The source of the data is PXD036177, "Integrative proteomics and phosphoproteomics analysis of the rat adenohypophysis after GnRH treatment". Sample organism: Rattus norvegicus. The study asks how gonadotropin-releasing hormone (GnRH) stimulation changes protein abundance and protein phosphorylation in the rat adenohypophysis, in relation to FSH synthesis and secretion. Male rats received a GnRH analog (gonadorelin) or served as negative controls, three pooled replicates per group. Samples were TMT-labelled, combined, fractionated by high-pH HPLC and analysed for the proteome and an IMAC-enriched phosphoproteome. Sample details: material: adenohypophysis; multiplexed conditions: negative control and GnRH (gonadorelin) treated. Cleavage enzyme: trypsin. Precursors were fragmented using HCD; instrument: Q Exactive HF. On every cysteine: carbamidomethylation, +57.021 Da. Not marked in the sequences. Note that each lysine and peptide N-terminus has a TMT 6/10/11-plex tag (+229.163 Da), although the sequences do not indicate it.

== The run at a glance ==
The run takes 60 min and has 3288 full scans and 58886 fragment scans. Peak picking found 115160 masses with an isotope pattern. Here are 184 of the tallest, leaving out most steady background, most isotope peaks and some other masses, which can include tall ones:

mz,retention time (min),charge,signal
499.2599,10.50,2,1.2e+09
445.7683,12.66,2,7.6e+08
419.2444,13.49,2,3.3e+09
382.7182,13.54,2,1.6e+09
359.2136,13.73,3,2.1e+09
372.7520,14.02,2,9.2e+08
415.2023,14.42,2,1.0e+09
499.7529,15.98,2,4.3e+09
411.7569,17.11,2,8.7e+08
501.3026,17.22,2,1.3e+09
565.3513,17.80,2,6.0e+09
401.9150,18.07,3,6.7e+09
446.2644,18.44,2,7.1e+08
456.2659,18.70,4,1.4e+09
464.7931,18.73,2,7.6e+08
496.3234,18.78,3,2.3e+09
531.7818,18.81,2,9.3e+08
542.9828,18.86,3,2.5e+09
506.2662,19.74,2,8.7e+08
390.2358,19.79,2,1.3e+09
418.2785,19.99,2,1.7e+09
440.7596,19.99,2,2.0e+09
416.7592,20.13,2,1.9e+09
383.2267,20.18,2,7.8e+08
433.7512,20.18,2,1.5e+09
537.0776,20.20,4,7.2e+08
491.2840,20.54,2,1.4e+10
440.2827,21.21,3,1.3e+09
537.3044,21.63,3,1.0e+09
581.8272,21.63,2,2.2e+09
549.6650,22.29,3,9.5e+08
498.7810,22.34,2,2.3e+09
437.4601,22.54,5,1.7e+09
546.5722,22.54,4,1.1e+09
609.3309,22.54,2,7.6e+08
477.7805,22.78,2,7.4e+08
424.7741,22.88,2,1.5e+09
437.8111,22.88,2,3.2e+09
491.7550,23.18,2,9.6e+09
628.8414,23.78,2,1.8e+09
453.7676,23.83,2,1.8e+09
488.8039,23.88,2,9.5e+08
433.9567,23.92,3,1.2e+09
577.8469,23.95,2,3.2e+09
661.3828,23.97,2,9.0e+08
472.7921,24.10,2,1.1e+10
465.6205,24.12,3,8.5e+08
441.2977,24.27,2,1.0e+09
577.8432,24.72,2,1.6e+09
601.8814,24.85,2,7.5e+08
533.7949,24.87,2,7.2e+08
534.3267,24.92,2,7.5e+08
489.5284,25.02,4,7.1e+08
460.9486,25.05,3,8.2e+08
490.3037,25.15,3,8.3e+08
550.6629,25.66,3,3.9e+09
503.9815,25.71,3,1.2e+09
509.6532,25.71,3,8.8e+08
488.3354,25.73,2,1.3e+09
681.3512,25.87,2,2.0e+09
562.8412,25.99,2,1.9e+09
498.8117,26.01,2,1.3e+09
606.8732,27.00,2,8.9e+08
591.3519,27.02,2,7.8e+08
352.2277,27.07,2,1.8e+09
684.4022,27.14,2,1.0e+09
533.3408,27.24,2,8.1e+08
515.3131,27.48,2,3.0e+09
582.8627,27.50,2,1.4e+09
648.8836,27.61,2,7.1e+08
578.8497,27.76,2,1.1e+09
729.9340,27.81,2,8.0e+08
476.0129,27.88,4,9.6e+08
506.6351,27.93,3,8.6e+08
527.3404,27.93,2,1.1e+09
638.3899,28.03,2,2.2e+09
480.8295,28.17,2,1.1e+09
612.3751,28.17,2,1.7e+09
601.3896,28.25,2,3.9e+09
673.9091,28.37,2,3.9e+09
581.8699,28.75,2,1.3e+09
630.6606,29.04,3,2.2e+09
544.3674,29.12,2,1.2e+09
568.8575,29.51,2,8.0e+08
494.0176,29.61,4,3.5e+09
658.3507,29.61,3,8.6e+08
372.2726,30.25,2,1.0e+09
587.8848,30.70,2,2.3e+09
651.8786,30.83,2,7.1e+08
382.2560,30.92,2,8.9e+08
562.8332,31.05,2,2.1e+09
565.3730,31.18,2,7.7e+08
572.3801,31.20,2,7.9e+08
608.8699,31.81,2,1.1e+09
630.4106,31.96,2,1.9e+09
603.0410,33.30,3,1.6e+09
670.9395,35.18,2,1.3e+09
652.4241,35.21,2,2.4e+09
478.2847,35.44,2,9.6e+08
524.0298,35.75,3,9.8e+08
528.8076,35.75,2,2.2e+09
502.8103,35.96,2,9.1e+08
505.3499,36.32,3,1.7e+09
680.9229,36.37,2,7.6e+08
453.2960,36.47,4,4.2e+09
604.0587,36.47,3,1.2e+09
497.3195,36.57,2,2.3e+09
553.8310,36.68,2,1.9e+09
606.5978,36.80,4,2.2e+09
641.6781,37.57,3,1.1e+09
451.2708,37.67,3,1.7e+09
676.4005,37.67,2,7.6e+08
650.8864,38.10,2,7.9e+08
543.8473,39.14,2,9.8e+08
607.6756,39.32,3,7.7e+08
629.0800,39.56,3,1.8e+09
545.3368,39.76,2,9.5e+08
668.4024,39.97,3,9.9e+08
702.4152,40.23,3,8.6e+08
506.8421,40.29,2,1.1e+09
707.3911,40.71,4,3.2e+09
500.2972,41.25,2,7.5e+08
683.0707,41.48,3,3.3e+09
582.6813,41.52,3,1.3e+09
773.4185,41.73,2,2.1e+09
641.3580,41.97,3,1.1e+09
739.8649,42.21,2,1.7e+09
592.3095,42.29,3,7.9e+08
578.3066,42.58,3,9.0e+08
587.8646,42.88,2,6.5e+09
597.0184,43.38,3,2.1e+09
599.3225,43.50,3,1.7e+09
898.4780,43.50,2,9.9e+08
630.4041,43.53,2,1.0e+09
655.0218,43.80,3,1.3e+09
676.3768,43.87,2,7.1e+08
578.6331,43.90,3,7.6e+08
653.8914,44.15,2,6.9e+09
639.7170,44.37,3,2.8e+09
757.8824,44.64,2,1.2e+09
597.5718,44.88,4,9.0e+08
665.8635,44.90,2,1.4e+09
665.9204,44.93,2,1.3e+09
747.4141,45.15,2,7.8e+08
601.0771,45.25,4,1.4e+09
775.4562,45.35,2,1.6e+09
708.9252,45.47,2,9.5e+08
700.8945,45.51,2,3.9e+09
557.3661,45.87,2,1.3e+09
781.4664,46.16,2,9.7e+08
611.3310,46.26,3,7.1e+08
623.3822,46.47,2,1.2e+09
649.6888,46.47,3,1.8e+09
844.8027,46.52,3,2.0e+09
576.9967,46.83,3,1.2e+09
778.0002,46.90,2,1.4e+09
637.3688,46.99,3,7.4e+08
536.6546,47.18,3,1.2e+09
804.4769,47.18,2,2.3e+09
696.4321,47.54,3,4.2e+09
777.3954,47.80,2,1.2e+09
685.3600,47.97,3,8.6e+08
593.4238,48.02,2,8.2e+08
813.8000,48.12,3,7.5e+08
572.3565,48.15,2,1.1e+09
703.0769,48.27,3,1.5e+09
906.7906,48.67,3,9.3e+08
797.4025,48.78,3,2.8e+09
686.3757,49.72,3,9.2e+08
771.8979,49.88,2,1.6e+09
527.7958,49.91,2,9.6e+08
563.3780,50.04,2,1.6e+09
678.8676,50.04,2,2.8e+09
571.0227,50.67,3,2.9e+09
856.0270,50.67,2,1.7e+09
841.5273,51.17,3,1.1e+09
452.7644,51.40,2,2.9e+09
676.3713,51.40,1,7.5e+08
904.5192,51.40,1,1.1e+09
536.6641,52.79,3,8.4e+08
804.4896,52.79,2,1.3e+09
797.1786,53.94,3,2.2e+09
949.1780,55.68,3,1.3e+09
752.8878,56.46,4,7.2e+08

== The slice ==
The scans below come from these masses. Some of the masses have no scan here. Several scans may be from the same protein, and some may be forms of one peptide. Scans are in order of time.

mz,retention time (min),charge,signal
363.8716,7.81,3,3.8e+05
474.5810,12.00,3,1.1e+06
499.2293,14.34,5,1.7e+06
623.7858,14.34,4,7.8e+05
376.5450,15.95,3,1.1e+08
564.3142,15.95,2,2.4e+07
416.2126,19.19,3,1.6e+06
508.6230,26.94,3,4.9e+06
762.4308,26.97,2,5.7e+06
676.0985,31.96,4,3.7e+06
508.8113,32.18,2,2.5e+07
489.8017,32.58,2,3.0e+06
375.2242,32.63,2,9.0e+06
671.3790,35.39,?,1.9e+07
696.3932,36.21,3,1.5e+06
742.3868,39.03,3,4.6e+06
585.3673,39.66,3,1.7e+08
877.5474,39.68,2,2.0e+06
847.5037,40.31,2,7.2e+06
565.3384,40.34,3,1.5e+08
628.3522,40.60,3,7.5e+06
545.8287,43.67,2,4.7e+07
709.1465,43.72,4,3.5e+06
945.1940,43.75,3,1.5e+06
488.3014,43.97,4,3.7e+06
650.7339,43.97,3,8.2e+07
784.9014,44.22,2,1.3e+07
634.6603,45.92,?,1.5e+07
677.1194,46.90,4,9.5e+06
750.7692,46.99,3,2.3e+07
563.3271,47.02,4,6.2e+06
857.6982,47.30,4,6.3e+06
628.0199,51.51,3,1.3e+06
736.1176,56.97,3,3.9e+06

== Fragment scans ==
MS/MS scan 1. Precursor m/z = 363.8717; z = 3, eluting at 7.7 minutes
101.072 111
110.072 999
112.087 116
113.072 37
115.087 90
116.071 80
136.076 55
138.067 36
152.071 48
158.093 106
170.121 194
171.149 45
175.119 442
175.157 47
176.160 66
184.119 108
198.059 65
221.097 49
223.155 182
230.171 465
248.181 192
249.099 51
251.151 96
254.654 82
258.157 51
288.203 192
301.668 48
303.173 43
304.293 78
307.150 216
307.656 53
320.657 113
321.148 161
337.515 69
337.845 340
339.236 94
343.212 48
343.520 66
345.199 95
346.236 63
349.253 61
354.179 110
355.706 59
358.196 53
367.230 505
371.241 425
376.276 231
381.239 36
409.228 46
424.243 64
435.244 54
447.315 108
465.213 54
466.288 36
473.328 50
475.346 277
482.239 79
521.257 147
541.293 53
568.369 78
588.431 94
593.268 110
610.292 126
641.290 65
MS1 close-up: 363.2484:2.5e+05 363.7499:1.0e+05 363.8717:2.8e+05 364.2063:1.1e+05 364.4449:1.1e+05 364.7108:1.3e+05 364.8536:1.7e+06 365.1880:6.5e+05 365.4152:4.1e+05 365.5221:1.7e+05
Leading candidate: no peptide assigned

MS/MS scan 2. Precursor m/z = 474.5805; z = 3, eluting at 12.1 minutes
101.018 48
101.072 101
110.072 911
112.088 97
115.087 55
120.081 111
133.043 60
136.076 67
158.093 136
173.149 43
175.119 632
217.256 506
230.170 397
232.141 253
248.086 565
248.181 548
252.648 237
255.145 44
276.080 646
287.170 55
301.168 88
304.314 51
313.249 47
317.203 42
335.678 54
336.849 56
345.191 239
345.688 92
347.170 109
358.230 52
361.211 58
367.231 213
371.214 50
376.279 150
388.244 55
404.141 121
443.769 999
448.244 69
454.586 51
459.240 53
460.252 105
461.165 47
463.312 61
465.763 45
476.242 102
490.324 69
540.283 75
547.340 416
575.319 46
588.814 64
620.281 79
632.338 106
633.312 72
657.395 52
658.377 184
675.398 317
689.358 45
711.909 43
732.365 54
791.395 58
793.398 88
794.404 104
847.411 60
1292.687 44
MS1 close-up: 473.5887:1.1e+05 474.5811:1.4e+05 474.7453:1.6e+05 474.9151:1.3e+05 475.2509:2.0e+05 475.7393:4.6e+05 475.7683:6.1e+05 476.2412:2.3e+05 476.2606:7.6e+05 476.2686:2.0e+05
Leading candidate: HHANLCLN(+0.98)GR (98%)
Source protein: a variant or close relative of Fibrillin-1 (Fbn1, A6HPX0)
Matched peaks:
- 110.072: imm. H
- 175.119: y1
- 230.170: whole tag
- 232.141: y2
- 345.191: b4^2
- 252.648: b2^2
- 367.231: b1
- 158.093: y1-17
- 347.170: y3
- 460.252: y4
- 112.088: imm. R-17
- 620.281: y5
- 133.043: imm. C(cam)
- 847.411: y7
- 575.319: b3

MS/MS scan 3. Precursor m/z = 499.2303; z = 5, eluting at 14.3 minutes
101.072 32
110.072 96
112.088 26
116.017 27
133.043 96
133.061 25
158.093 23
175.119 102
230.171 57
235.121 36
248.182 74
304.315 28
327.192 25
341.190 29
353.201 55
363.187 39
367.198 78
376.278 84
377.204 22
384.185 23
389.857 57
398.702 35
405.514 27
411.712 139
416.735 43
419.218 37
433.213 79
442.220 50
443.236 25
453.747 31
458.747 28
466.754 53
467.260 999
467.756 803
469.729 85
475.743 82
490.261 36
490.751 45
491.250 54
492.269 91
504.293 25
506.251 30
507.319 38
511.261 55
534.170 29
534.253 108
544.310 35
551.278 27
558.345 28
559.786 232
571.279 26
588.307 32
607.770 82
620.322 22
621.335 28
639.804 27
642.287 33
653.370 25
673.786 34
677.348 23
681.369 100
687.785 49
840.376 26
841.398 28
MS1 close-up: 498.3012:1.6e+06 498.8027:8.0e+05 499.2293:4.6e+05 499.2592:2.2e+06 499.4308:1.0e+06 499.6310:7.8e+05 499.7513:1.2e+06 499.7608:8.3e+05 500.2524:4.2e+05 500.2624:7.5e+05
Leading candidate: AWGHPCEM(+15.99)CPAQPHPCRR (99%)
Source protein: Fibrillin-1 (Fbn1, A6HPX0)
Matched peaks:
- 559.786: y9^2
- 411.712: y6^2
- 534.253: b7^2
- 175.119: y1
- 681.369: b4
- 110.072: imm. H
- 133.043: imm. C(cam)
- 469.729: b6^2
- 607.770: b8^2
- 475.743: y7^2
- 230.171: whole tag
- 511.261: y8^2
- 491.250: y3
- 687.785: b9^2
- 363.187: y5^2
- 544.310: b3
- 588.307: y4
- 101.072: imm. Q
- 341.190: b4^2
- 534.170: PCEM(+15.99) internal
- 551.278: y9-17^2
- 639.804: y10^2
- 112.088: imm. R-17
- 571.279: y4-17
- 653.370: a4
- 158.093: y1-17

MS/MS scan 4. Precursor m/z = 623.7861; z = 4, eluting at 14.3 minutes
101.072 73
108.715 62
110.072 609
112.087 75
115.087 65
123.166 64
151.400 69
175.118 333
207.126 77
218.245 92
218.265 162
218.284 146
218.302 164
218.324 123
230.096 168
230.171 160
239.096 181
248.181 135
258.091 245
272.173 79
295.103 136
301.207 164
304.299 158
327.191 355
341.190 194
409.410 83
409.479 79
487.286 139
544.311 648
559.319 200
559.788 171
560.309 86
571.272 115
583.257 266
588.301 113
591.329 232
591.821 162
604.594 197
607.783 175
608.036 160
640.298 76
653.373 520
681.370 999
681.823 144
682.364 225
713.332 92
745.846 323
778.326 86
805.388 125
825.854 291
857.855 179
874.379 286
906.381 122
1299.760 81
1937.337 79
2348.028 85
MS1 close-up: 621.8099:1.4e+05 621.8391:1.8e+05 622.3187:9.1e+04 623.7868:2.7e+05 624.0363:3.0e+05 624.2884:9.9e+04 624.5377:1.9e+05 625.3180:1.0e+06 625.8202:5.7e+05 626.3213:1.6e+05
The same neutral mass as scan 3, at another charge and at about the same time. Recurring here: scan 3's b3, b4, b4^2, y1, y4 and y9^2.
Leading candidate: AWGHPCEM(+15.99)CPAQPHPCRR (99%)
Source protein: Fibrillin-1 (Fbn1, A6HPX0)
Matched peaks:
- 681.370: b4
- 544.311: b3
- 110.072: imm. H
- 653.373: a4
- 175.118: y1
- 825.854: y13-64^2
- 874.379: y14-64^2
- 604.594: y14^3
- 341.190: b4^2
- 857.855: y13^2
- 607.783: parent-64^4
- 559.788: y9^2
- 301.207: b1
- 230.171: whole tag
- 608.036: parent-64^4 isotope
- 487.286: b2
- 805.388: y6-17
- 906.381: y14^2
- 571.272: y4-17
- 588.301: y4
- 713.332: y11^2
- 112.087: imm. R-17
- 101.072: imm. Q

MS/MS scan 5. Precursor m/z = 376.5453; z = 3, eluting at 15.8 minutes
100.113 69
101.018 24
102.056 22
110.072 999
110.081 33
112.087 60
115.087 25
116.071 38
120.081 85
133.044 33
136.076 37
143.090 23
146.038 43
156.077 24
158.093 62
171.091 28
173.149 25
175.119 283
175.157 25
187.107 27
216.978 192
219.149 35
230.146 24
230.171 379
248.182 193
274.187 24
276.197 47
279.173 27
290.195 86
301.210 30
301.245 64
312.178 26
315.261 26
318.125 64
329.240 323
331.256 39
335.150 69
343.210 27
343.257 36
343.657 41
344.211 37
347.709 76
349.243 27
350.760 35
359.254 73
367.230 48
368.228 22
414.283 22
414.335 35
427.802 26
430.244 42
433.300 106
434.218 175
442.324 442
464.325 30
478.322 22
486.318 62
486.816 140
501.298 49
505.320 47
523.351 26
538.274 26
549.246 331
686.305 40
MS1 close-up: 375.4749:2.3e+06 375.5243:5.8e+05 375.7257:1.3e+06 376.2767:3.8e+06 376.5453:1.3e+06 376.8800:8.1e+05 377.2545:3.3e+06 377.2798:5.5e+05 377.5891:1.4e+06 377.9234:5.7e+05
Leading candidate: VIHDVCR (99%)
Source protein: Fibrillin-1 (Fbn1, A6HPX0)
Matched peaks:
- 110.072: imm. H
- 442.324: b2
- 230.171: whole tag
- 549.246: y4
- 329.240: b1
- 175.119: y1
- 434.218: y3
- 290.195: b3^2
- 347.709: b4^2
- 335.150: y2
- 301.245: a1
- 318.125: y2-17
- 158.093: y1-17
- 112.087: imm. R-17
- 343.657: y5^2
- 686.305: y5
- 133.044: imm. C(cam)

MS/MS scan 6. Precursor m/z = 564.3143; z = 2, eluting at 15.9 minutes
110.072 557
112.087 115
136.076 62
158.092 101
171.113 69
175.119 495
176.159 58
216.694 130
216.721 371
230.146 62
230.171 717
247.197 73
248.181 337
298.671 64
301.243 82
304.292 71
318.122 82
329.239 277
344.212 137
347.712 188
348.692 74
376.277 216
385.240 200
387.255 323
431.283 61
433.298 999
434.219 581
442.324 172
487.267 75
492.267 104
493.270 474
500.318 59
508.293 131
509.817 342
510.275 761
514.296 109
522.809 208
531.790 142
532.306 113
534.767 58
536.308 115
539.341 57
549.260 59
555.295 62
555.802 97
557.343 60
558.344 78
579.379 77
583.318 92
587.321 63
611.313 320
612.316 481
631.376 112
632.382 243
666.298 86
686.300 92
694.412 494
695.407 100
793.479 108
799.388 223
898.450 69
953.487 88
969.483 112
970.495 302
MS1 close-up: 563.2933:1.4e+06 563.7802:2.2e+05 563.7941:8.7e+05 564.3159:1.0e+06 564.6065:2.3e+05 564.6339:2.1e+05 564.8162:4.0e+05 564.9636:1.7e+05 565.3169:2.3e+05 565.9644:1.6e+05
The same neutral mass as scan 5, at another charge and at about the same time. The peaks in common include scan 5's b1, b2, b4^2, y1, y3 and y5.
Leading candidate: VIHDVCR (99%)
Source protein: Fibrillin-1 (Fbn1, A6HPX0)
Matched peaks:
- 230.171: whole tag
- 434.219: y3
- 110.072: imm. H
- 175.119: y1
- 694.412: b4
- 329.239: b1
- 799.388: y6
- 347.712: b4^2
- 442.324: b2
- 112.087: imm. R-17
- 793.479: b5
- 158.092: y1-17
- 555.802: parent-17^2
- 686.300: y5
- 318.122: y2-17
- 301.243: a1
- 579.379: b3

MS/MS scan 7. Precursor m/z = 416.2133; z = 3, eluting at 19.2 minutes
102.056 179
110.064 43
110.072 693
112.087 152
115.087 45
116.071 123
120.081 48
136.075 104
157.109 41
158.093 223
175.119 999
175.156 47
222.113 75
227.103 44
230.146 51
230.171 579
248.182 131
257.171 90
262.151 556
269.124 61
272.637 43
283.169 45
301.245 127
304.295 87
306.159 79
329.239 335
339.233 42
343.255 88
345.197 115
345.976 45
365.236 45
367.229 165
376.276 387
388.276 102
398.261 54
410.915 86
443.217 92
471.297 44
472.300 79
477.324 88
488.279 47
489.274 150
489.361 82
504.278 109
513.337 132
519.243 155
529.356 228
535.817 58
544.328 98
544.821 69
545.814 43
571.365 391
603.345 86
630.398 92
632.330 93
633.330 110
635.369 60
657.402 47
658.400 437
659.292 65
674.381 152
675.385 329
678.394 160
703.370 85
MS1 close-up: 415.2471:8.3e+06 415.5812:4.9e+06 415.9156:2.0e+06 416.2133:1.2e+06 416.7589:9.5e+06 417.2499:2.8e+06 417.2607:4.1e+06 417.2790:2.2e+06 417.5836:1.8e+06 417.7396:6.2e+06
Leading candidate: VCVDTHMR (99%)
Source protein: Fibrillin-1 (Fbn1, A6HPX0)
Matched peaks:
- 175.119: y1
- 110.072: imm. H
- 230.171: whole tag
- 329.239: b1
- 158.093: y1-17
- 112.087: imm. R-17
- 489.274: b2
- 301.245: a1
- 443.217: y3
- 703.370: b4
- 306.159: y2
- 222.113: y3^2
- 659.292: y5
- 272.637: y4^2
- 157.109: y1-18

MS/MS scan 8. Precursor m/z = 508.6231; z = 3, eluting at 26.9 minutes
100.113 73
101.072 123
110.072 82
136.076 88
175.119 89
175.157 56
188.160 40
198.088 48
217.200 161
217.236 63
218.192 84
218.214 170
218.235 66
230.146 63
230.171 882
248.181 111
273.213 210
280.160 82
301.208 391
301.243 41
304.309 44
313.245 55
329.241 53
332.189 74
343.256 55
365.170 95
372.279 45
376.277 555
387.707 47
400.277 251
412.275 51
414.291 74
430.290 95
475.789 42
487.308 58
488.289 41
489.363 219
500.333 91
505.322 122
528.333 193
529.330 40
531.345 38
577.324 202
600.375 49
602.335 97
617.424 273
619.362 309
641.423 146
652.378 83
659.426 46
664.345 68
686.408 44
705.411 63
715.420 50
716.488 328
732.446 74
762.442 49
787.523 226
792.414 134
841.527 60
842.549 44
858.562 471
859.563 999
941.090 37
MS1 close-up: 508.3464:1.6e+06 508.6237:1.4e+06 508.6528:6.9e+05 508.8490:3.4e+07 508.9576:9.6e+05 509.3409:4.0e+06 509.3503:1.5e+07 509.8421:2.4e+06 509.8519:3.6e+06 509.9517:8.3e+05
Leading candidate: LSM(+15.99)SQLNEK (99%)
Source protein: ATP-dependent RNA helicase A (Dhx9, A0A8I6ABZ7)
Matched peaks:
- 230.171: whole tag
- 376.277: y1
- 619.362: y3
- 577.324: b3
- 792.414: b5
- 101.072: imm. Q
- 505.322: y2
- 602.335: y3-17
- 430.290: b2
- 732.446: y4
- 664.345: b4
- 487.308: y2-18
- 343.256: b1
- 412.275: b2-18
- 715.420: y4-17
- 488.289: y2-17

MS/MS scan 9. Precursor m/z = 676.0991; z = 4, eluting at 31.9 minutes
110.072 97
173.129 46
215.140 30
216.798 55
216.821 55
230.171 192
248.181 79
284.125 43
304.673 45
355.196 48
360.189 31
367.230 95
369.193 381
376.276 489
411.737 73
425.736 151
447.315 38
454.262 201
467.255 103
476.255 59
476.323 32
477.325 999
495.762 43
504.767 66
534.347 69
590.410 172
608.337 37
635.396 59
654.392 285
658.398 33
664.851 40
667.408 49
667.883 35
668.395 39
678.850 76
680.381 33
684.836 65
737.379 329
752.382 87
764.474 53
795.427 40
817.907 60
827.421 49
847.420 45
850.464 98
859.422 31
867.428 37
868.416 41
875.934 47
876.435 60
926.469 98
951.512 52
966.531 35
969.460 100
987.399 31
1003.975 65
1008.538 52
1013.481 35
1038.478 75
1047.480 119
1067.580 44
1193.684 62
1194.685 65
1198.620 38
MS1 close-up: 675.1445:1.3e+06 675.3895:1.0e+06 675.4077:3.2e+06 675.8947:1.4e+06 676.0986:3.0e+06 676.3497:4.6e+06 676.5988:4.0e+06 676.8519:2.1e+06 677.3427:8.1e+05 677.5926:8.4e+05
Leading candidate: HSPGEITGPGGHFMTSDSSLTK (99%)
Source protein: Microtubule-associated protein 1A (Map1a, P34926)
Matched peaks:
- 477.325: y2
- 376.276: y1
- 369.193: b5^2
- 737.379: b5
- 454.262: b2
- 230.171: whole tag
- 590.410: y3
- 425.736: b6^2
- 1047.480: b19-18^2
- 467.255: b7-18^2
- 969.460: b17^2
- 850.464: b6
- 926.469: y16^2
- 110.072: imm. H
- 367.230: b1
- 752.382: b13^2
- 678.850: b12^2
- 504.767: b8^2
- 1003.975: b18-18^2
- 876.435: y15^2 isotope
- 817.907: b14^2
- 476.255: b7^2
- 764.474: y5
- 1008.538: b8
- 951.512: b7
- 875.934: y15^2
- 847.420: y14^2
- 304.673: b4^2
- 1067.580: y8
- 495.762: b8-18^2
- 284.125: PGE internal
- 1198.620: y9
- 608.337: b4
- 867.428: y15-17^2
- 966.531: y7
- 859.422: b15-18^2
- 360.189: b5-18^2
- 215.140: IT internal

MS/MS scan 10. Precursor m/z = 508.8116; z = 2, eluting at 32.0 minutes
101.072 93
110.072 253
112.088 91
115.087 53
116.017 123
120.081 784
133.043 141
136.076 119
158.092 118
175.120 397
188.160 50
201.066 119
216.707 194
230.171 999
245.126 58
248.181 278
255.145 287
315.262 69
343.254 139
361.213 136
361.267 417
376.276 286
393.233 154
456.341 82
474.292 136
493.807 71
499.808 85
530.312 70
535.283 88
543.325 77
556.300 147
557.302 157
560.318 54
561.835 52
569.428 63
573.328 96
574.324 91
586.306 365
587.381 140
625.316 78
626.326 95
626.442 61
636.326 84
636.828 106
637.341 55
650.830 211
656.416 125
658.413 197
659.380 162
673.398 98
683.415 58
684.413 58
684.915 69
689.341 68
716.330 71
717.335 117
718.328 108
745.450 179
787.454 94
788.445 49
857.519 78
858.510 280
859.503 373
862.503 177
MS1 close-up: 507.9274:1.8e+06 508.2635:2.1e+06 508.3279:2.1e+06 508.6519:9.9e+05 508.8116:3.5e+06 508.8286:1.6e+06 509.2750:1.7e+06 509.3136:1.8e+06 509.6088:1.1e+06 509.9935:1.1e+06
Leading candidate: MILASPR (99%)
Source protein: CDK5 regulatory subunit-associated protein 3 (Cdk5rap3, Q9JLH7)
Matched peaks:
- 230.171: whole tag
- 175.120: y1
- 255.145: y2-17
- 658.413: b4
- 745.450: b5
- 587.381: b3
- 361.213: b1
- 474.292: b2
- 656.416: y6
- 158.092: y1-17
- 112.088: imm. R-17
- 499.808: parent-18^2
- 543.325: y5

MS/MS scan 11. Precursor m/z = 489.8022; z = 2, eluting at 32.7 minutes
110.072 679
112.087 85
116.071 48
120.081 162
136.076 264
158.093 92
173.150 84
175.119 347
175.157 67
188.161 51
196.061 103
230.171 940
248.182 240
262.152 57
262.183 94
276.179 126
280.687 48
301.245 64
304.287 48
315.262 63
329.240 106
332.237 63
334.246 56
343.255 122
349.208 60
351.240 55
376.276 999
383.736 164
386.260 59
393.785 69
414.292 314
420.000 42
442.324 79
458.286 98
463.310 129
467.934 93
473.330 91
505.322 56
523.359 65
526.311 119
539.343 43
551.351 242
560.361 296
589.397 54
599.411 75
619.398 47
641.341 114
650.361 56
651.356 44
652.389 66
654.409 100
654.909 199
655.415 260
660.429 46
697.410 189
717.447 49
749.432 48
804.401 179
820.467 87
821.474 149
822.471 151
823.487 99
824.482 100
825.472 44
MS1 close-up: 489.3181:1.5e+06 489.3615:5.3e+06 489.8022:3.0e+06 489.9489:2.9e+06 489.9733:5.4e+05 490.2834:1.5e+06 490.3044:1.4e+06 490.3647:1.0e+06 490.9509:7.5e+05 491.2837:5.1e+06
Leading candidate: VLFAGSR (90%)
Source protein: Semaphorin 4C (Sema4c, A0A096MJS2)
Matched peaks:
- 230.171: whole tag
- 175.119: y1
- 120.081: imm. F
- 329.240: b1
- 158.093: y1-17
- 112.087: imm. R-17
- 442.324: b2
- 301.245: a1
- 262.152: y2
- 650.361: y6
- 589.397: b3
- 717.447: b5
- 660.429: b4
Looks chimeric with: LAHLYDTLHR, charge 3, m/z 489.95; its peaks: b2 414.292, y4 526.311, b3 551.351, y5 641.341, y6 804.401

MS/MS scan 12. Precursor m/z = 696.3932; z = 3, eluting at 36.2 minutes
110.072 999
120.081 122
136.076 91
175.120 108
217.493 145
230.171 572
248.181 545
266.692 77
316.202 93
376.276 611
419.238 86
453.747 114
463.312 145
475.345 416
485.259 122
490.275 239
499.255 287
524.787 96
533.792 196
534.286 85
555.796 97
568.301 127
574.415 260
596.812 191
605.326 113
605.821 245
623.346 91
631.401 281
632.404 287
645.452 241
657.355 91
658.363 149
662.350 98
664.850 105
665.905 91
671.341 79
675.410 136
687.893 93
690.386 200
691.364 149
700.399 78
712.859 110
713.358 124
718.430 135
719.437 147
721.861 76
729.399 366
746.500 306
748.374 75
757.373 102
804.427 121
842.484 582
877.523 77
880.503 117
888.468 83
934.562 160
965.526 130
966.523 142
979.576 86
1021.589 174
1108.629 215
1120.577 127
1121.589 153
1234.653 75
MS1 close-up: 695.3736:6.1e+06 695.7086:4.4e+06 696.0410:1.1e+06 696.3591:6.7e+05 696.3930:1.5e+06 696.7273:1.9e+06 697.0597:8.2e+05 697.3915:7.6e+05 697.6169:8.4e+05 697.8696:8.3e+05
Leading candidate: AEVEALHSSGMTAVVK (99%)
Source protein: Tudor domain-containing protein 3 (Tdrd3, Q66HC1)
Matched peaks:
- 110.072: imm. H
- 376.276: y1
- 842.484: b6
- 230.171: whole tag
- 475.345: y2
- 729.399: b5
- 746.500: y5
- 574.415: y3
- 605.821: b10^2
- 645.452: y4
- 490.275: b7^2
- 1108.629: y9
- 690.386: parent-18^3
- 533.792: b8^2
- 596.812: b10-18^2
- 1021.589: y8
- 934.562: y7
- 658.363: b4
- 568.301: b9-18^2
- 713.358: b12-18^2 isotope
- 712.859: b12-18^2
- 757.373: b13^2
- 524.787: b8-18^2
- 623.346: y10^2
- 671.341: b11^2
- 721.861: b12^2
- 748.374: b13-18^2

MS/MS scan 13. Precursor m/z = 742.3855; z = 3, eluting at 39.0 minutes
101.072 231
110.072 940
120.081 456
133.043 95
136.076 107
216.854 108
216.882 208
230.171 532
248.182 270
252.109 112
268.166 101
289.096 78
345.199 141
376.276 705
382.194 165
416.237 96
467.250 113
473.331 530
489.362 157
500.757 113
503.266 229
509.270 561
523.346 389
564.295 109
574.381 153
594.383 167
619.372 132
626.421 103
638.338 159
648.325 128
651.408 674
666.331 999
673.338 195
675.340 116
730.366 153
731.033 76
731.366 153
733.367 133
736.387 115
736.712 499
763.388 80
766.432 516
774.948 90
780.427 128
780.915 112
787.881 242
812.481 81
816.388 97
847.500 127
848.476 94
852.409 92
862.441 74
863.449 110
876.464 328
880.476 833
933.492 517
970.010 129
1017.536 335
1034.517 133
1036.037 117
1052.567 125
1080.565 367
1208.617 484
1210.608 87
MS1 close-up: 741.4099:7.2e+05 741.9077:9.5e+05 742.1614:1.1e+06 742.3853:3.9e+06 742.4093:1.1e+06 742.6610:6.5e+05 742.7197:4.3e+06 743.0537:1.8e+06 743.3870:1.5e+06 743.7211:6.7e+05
Leading candidate: DASYPLGFQHNDGAFK (99%)
Source protein: Tudor domain-containing protein 3 (Tdrd3, Q66HC1)
Matched peaks:
- 666.331: b4
- 110.072: imm. H
- 880.476: y6
- 376.276: y1
- 651.408: y4
- 509.270: y7^2
- 230.171: whole tag
- 933.492: b7
- 766.432: y5
- 736.712: parent-17^3
- 1208.617: b9
- 120.081: imm. F
- 523.346: y2
- 1080.565: b8
- 1017.536: y7
- 876.464: b6
- 787.881: b12^2
- 101.072: imm. Q
- 503.266: b3
- 673.338: b10^2
- 594.383: y3
- 638.338: a4
- 730.366: b11^2
- 345.199: b1
- 648.325: b4-18
- 1052.567: a8
- 675.340: y10^2
- 736.387: parent-18^3
- 500.757: y7-17^2
- 252.109: HN internal
- 863.449: y6-17
- 564.295: y8-18^2
- 136.076: imm. Y
- 268.166: PLG internal
- 816.388: b13^2
- 416.237: b2
- 848.476: a6
- 763.388: b5

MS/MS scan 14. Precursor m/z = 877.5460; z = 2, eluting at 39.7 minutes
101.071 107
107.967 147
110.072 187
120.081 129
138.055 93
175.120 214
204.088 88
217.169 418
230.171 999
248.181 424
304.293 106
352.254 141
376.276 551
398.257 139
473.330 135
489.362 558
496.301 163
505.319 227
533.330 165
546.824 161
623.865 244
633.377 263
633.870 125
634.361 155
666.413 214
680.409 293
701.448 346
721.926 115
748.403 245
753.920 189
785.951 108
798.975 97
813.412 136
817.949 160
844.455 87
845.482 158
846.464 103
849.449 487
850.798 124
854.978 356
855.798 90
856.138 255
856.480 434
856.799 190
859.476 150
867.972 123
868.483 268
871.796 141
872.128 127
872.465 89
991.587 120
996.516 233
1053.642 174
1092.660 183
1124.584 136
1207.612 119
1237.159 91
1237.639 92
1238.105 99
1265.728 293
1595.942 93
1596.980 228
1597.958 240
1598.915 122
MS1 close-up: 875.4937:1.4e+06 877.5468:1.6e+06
Leading candidate: GFVYKPDLK (95%)
Source protein: Fibrillin-1 (Fbn1, A6HPX0)
Matched peaks:
- 230.171: whole tag
- 489.362: y2
- 376.276: y1
- 701.448: y4
- 1265.728: b7
- 633.377: b7^2
- 1053.642: b5
- 533.330: b3
- 120.081: imm. F

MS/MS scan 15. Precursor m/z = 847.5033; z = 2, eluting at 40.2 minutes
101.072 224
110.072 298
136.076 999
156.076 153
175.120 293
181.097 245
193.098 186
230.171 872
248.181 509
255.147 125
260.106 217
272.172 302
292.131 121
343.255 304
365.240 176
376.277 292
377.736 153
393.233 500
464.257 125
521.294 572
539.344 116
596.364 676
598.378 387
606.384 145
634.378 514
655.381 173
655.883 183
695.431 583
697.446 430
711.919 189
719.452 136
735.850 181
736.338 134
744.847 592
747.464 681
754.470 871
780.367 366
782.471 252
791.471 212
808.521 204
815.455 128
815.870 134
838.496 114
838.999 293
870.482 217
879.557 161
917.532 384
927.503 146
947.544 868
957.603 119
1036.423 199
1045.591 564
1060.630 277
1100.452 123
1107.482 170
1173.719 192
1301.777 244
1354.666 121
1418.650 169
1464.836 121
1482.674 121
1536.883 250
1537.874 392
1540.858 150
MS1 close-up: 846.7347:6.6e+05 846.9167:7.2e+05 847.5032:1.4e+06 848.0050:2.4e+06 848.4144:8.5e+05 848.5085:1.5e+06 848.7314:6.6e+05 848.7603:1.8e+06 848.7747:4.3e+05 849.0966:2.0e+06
Leading candidate: YQILPLHSQIPR (99%)
Source protein: ATP-dependent RNA helicase A (Dhx9, A0A8I6ABZ7)
Matched peaks:
- 136.076: imm. Y
- 230.171: whole tag
- 947.544: y8
- 747.464: b4
- 521.294: b2
- 634.378: b3
- 393.233: b1
- 272.172: y2
- 110.072: imm. H
- 838.999: parent-17^2
- 175.120: y1
- 1060.630: y9
- 1301.777: y11
- 101.072: imm. Q
- 1173.719: y10
- 711.919: b10^2
- 655.883: b9^2 isotope
- 365.240: a1
- 655.381: b9^2
- 606.384: a3
- 255.147: y2-17
- 957.603: b6
- 838.496: parent-18^2

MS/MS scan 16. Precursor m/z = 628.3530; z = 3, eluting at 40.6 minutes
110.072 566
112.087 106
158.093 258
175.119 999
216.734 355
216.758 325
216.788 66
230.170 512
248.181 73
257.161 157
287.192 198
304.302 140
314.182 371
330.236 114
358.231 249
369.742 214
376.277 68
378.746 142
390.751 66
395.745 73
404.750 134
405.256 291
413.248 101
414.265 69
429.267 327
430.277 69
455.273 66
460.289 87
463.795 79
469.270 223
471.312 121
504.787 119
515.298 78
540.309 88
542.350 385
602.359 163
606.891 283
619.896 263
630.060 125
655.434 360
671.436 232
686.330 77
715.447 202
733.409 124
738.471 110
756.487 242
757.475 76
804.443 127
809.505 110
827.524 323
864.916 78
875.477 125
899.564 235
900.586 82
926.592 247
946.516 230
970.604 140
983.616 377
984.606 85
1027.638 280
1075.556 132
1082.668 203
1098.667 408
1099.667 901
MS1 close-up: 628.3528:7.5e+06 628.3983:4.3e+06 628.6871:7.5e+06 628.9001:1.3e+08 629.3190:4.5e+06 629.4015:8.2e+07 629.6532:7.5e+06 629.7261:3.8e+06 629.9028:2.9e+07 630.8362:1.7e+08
Leading candidate: LQISHEAAACITALR (98%)
Source protein: ATP-dependent RNA helicase A (Dhx9, A0A8I6ABZ7)
Matched peaks:
- 175.119: y1
- 110.072: imm. H
- 230.170: whole tag
- 158.093: y1-17
- 671.436: b4
- 946.516: y9
- 469.270: b6^2
- 287.192: y5^2
- 404.750: b5^2
- 1075.556: y10
- 804.443: y7
- 875.477: y8
- 733.409: y6
- 471.312: b2
- 504.787: b7^2
- 112.087: imm. R-17
- 540.309: b8^2
- 460.289: y4
- 395.745: b5-18^2
Looks chimeric with: GAALITAVGVR, charge 2, m/z 628.90; its peaks: b2 358.231, b3 429.267, y4 430.277, b4 542.350, y6 602.359, b5 655.434, y7 715.447, b6 756.487, b7 827.524, y9 899.564, b8 926.592, y10 970.604, b9 983.616

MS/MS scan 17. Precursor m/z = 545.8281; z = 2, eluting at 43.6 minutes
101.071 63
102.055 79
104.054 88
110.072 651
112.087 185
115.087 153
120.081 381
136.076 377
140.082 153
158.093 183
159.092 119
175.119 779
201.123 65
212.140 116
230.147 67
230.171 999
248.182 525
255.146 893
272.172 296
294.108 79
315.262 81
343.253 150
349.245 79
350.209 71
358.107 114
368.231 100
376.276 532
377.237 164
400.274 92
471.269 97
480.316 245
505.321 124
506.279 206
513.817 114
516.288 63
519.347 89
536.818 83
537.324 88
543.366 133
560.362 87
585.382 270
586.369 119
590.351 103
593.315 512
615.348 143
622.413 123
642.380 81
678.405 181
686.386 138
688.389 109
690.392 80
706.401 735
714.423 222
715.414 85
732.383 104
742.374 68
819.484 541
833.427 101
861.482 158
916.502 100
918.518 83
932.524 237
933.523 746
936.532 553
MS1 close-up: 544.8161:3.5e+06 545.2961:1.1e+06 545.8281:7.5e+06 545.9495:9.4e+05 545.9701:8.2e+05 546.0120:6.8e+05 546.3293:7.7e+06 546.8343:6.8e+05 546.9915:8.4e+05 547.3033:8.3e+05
Leading candidate: FESILPR (98%)
Source protein: ATP-dependent RNA helicase A (Dhx9, A0A8I6ABZ7)
Matched peaks:
- 230.171: whole tag
- 255.146: y2-17
- 175.119: y1
- 706.401: b4
- 819.484: b5
- 593.315: b3
- 120.081: imm. F
- 272.172: y2
- 585.382: y5
- 714.423: y6
- 506.279: b2
- 112.087: imm. R-17
- 158.093: y1-17
- 678.405: a4
- 377.237: b1
- 688.389: b4-18
- 368.231: y3-17
- 537.324: parent-17^2
- 536.818: parent-18^2
- 102.055: imm. E
- 349.245: a1

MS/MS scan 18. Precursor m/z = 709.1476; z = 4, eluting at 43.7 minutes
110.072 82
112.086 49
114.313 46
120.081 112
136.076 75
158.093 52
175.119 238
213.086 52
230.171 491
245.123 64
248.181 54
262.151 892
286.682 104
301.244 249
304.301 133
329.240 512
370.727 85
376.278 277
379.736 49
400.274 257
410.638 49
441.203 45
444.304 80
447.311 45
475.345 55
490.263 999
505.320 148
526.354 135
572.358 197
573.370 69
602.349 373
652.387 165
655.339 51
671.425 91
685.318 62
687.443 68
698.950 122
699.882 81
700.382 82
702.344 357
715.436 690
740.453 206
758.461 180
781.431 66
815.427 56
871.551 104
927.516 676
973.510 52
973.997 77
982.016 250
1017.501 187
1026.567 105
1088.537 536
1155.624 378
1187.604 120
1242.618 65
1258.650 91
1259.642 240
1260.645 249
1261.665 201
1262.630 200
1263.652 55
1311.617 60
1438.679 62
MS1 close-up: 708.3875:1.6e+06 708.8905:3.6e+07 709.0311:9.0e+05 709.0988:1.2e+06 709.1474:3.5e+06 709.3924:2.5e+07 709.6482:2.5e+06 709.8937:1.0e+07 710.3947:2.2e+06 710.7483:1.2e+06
Leading candidate: TLQVSLPAKPTNDNDEFEK (99%)
Source protein: Tudor domain-containing protein 3 (Tdrd3, Q66HC1)
Matched peaks:
- 230.171: whole tag
- 376.278: y1
- 982.016: y13^2
- 740.453: b5-18
- 572.358: b3
- 758.461: b5
- 652.387: y3
- 505.320: y2
- 698.950: b9^2
- 120.081: imm. F
- 871.551: b6
- 671.425: b4
- 444.304: b2
- 781.431: y4
- 973.510: y13-17^2

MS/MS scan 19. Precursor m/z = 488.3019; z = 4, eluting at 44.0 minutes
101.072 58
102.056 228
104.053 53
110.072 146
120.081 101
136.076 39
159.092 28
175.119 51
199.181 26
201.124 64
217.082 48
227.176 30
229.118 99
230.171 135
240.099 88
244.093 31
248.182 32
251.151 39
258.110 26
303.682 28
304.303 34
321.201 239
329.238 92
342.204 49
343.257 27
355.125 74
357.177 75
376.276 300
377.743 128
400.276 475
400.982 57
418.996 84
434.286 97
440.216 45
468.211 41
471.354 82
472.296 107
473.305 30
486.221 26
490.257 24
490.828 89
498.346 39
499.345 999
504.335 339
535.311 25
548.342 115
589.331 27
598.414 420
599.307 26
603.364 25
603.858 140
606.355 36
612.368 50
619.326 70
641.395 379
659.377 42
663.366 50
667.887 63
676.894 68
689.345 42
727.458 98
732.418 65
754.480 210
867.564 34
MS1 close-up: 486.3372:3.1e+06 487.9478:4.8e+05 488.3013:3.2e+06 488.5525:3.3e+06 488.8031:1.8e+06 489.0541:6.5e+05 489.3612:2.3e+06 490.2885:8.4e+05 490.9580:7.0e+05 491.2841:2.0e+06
Leading candidate: VAVVEQDLIIHQK (99%)
Source protein: Microtubule-associated protein 1A (Map1a, P34926)
Matched peaks:
- 499.345: b3
- 400.276: b2
- 598.414: b4
- 641.395: y3
- 504.335: y2
- 376.276: y1
- 321.201: y3^2
- 102.056: imm. E
- 754.480: y4
- 110.072: imm. H
- 603.858: y8-17^2
- 230.171: whole tag
- 377.743: y4^2
- 548.342: y7^2
- 229.118: VE internal
- 727.458: b5
- 434.286: y5^2
- 329.238: b1
- 490.828: y6^2
- 240.099: EQ-18 internal
- 471.354: a3
- 357.177: VEQ internal
- 676.894: y9^2
- 201.124: VE-28 internal
- 667.887: y9-18^2
- 101.072: imm. Q
- 612.368: y8^2
- 342.204: DLI internal
- 251.151: IH internal
- 867.564: y5
- 244.093: QD internal
- 227.176: LI internal
- 258.110: EQ internal
- 199.181: LI-28 internal
- 486.221: EQDL internal
- 603.364: y8-18^2

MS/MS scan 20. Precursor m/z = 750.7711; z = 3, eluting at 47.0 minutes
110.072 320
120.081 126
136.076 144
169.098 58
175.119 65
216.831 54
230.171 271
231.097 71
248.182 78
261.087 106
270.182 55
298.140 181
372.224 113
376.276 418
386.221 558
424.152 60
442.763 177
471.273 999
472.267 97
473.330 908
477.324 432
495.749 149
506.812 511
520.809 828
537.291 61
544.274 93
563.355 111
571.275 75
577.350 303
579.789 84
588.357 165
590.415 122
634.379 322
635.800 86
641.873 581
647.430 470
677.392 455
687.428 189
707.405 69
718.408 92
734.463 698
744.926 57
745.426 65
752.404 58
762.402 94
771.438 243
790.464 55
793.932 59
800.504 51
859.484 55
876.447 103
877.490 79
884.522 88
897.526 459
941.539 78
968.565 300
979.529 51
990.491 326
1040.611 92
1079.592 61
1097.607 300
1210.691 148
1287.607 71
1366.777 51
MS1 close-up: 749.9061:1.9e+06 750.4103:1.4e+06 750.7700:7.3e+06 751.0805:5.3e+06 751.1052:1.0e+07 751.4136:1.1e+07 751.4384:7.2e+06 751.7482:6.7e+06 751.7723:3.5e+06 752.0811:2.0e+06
Leading candidate: QLYHLGVIEAYSGLTK (90%); alternatively LQYHLGVIEAYSGLTK (5%)
Source protein: ATP-dependent RNA helicase A (Dhx9, A0A8I6ABZ7)
Matched peaks, taking the likeliest candidate:
- 471.273: b6^2
- 520.809: b7^2
- 734.463: y5
- 641.873: b9^2
- 386.221: b4^2
- 647.430: y4
- 897.526: y6
- 677.392: b10^2
- 477.324: y2
- 376.276: y1
- 634.379: b3
- 110.072: imm. H
- 577.350: b8^2
- 968.565: y7
- 1097.607: y8
- 230.171: whole tag
- 771.438: b4
- 442.763: b5^2
- 1210.691: y9
- 136.076: imm. Y
- 1040.611: b7
- 884.522: b5
- 941.539: b6
- 1079.592: y8-18
- 793.932: b12-17^2
- 270.182: LGV internal
- 1366.777: y11

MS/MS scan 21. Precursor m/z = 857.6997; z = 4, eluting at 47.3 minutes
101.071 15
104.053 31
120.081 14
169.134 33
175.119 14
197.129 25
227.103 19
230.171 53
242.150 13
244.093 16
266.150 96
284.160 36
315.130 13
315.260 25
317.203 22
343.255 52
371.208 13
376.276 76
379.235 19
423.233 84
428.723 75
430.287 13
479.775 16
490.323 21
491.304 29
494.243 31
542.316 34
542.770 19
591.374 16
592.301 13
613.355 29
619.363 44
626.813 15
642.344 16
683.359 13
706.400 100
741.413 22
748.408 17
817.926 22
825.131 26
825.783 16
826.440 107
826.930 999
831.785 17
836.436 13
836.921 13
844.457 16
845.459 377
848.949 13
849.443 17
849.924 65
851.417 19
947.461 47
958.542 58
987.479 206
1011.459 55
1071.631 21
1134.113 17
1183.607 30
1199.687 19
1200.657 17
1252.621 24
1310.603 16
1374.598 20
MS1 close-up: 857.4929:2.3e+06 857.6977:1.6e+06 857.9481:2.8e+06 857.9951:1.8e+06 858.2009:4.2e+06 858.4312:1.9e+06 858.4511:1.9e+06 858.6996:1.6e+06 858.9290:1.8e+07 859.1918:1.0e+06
Leading candidate: SPQAQDMPVSIAGGQTGCTIQLLPEQDK (99%)
Source protein: Microtubule-associated protein 1A (Map1a, P34926)
Matched peaks:
- 845.459: y5
- 987.479: b7
- 266.150: PVS-18 internal
- 423.233: y5^2
- 376.276: y1
- 958.542: y6
- 230.171: whole tag
- 619.363: y3
- 284.160: PVS internal
- 542.316: b3
- 104.053: imm. M
- 1183.607: b9
- 613.355: b4
- 491.304: y2
- 1252.621: b10-18
- 741.413: b5
- 317.203: b1
- 1071.631: y7
- 1199.687: y8
- 748.408: y4
- 479.775: y6^2
- 101.071: imm. Q
- 315.130: AQD internal
- 242.150: IAG internal

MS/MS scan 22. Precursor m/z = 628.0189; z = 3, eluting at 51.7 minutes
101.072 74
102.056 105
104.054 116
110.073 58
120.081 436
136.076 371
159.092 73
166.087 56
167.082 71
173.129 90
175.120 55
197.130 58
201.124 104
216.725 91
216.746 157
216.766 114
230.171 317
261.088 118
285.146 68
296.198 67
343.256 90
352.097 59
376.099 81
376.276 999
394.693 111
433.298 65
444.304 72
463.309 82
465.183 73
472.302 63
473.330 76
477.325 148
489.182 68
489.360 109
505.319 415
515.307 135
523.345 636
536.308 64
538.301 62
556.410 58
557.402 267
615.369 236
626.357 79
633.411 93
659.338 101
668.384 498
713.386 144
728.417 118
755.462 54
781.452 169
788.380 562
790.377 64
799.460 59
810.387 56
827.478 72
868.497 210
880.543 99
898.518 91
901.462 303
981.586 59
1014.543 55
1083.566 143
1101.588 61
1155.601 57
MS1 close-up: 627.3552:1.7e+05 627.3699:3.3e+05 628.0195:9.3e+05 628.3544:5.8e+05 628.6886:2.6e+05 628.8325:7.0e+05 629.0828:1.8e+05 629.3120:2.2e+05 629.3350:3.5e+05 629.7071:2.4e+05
Leading candidate: DWQEIISLYEK (99%)
Source protein: CDK5 regulatory subunit-associated protein 3 (Cdk5rap3, Q9JLH7)
Matched peaks:
- 376.276: y1
- 788.380: b4
- 668.384: y3
- 505.319: y2
- 136.076: imm. Y
- 230.171: whole tag
- 901.462: b5
- 868.497: y5
- 1083.566: b7-18
- 102.056: imm. E
- 201.124: IS internal
- 659.338: b3
- 173.129: IS-28 internal
- 101.072: imm. Q
- 159.092: imm. W
- 1101.588: b7
- 981.586: y6
- 1014.543: b6

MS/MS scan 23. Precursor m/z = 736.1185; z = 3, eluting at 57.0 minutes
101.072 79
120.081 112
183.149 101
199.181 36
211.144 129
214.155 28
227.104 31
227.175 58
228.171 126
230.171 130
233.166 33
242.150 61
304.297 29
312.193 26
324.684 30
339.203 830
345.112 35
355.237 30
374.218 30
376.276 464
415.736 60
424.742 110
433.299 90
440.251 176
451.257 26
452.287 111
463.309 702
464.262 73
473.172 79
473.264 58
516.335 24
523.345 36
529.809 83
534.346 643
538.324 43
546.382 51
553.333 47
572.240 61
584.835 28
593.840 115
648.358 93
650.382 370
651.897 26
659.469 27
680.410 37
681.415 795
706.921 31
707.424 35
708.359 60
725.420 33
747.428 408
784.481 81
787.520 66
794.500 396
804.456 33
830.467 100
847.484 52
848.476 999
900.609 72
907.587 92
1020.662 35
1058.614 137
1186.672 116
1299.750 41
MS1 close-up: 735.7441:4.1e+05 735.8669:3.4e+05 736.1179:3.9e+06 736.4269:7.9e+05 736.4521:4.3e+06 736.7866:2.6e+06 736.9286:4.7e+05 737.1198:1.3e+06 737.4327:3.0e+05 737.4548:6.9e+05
Leading candidate: GM(+15.99)TLVTPLQLLLFASK (99%)
Source protein: ATP-dependent RNA helicase A (Dhx9, A0A8I6ABZ7)
Matched peaks:
- 848.476: b6
- 339.203: PLQ internal
- 681.415: y4
- 463.309: y2
- 534.346: y3
- 376.276: y1
- 747.428: b5
- 794.500: y5
- 440.251: TPLQ internal
- 1058.614: b8
- 230.171: whole tag
- 211.144: PL internal
- 1186.672: b9
- 120.081: imm. F
- 452.287: PLQL internal
- 183.149: PL-28 internal
- 830.467: b6-18
- 648.358: b4
- 907.587: y6
- 784.481: b6-64
- 101.072: imm. Q
- 242.150: LQ internal
- 227.175: LL internal
- 1299.750: b10
- 199.181: LL-28 internal
- 1020.662: y7
- 355.237: LQL internal
- 214.155: LQ-28 internal
- 312.193: TPL internal
- 516.335: y3-18

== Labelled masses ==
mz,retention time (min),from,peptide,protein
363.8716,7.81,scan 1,unknown,-
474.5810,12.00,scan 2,HHANLCLN(+0.98)GR,a variant or close relative of Fbn1
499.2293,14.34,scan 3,AWGHPCEM(+15.99)CPAQPHPCRR,Fbn1
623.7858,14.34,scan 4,AWGHPCEM(+15.99)CPAQPHPCRR,Fbn1
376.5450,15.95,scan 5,VIHDVCR,Fbn1
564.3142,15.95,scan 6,VIHDVCR,Fbn1
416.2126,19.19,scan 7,VCVDTHMR,Fbn1
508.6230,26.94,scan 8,LSM(+15.99)SQLNEK,Dhx9
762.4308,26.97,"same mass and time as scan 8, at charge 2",LSM(+15.99)SQLNEK,Dhx9
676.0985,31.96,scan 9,HSPGEITGPGGHFMTSDSSLTK,Map1a
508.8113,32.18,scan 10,MILASPR,Cdk5rap3
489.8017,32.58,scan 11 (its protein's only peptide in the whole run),VLFAGSR,Sema4c (rests on one peptide)
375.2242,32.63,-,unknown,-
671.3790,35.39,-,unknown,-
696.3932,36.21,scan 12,AEVEALHSSGMTAVVK,Tdrd3
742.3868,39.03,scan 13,DASYPLGFQHNDGAFK,Tdrd3
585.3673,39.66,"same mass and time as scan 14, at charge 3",GFVYKPDLK,Fbn1
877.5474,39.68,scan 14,GFVYKPDLK,Fbn1
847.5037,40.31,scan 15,YQILPLHSQIPR,Dhx9
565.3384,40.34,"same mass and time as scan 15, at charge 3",YQILPLHSQIPR,Dhx9
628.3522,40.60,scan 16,LQISHEAAACITALR,Dhx9
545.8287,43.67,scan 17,FESILPR,Dhx9
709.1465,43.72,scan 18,TLQVSLPAKPTNDNDEFEK,Tdrd3
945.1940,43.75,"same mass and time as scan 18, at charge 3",TLQVSLPAKPTNDNDEFEK,Tdrd3
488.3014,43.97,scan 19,VAVVEQDLIIHQK,Map1a
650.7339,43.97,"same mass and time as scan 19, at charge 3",VAVVEQDLIIHQK,Map1a
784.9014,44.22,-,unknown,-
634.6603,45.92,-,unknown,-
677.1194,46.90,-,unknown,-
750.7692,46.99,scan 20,QLYHLGVIEAYSGLTK,Dhx9
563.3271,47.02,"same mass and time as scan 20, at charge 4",QLYHLGVIEAYSGLTK,Dhx9
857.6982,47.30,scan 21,SPQAQDMPVSIAGGQTGCTIQLLPEQDK,Map1a
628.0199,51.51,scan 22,DWQEIISLYEK,Cdk5rap3
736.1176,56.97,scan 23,GM(+15.99)TLVTPLQLLLFASK,Dhx9

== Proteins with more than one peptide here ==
- Scans 2, 3, 4, 5, 6, 7 and 14: 5 peptides of Fibrillin-1 (Fbn1, A6HPX0) or of its close relatives.
- Scans 8, 15, 16, 17, 20 and 23: 6 peptides of ATP-dependent RNA helicase A (Dhx9, A0A8I6ABZ7). These scans cover residues 252-267, 478-484, 625-633, 684-695, 1061-1076 and 1093-1107 of its 1392 residues.
- Scans 9, 19 and 21: 3 peptides of Microtubule-associated protein 1A (Map1a, P34926). These scans cover residues 1061-1088, 1279-1300 and 1346-1358 of its 2774 residues.
- Scans 10 and 22: 2 peptides of CDK5 regulatory subunit-associated protein 3 (Cdk5rap3, Q9JLH7). These scans cover residues 96-106 and 420-426 of its 504 residues.
- Scans 12, 13 and 18: 3 peptides of Tudor domain-containing protein 3 (Tdrd3, Q66HC1). These scans cover residues 114-132, 389-404 and 575-590 of its 651 residues.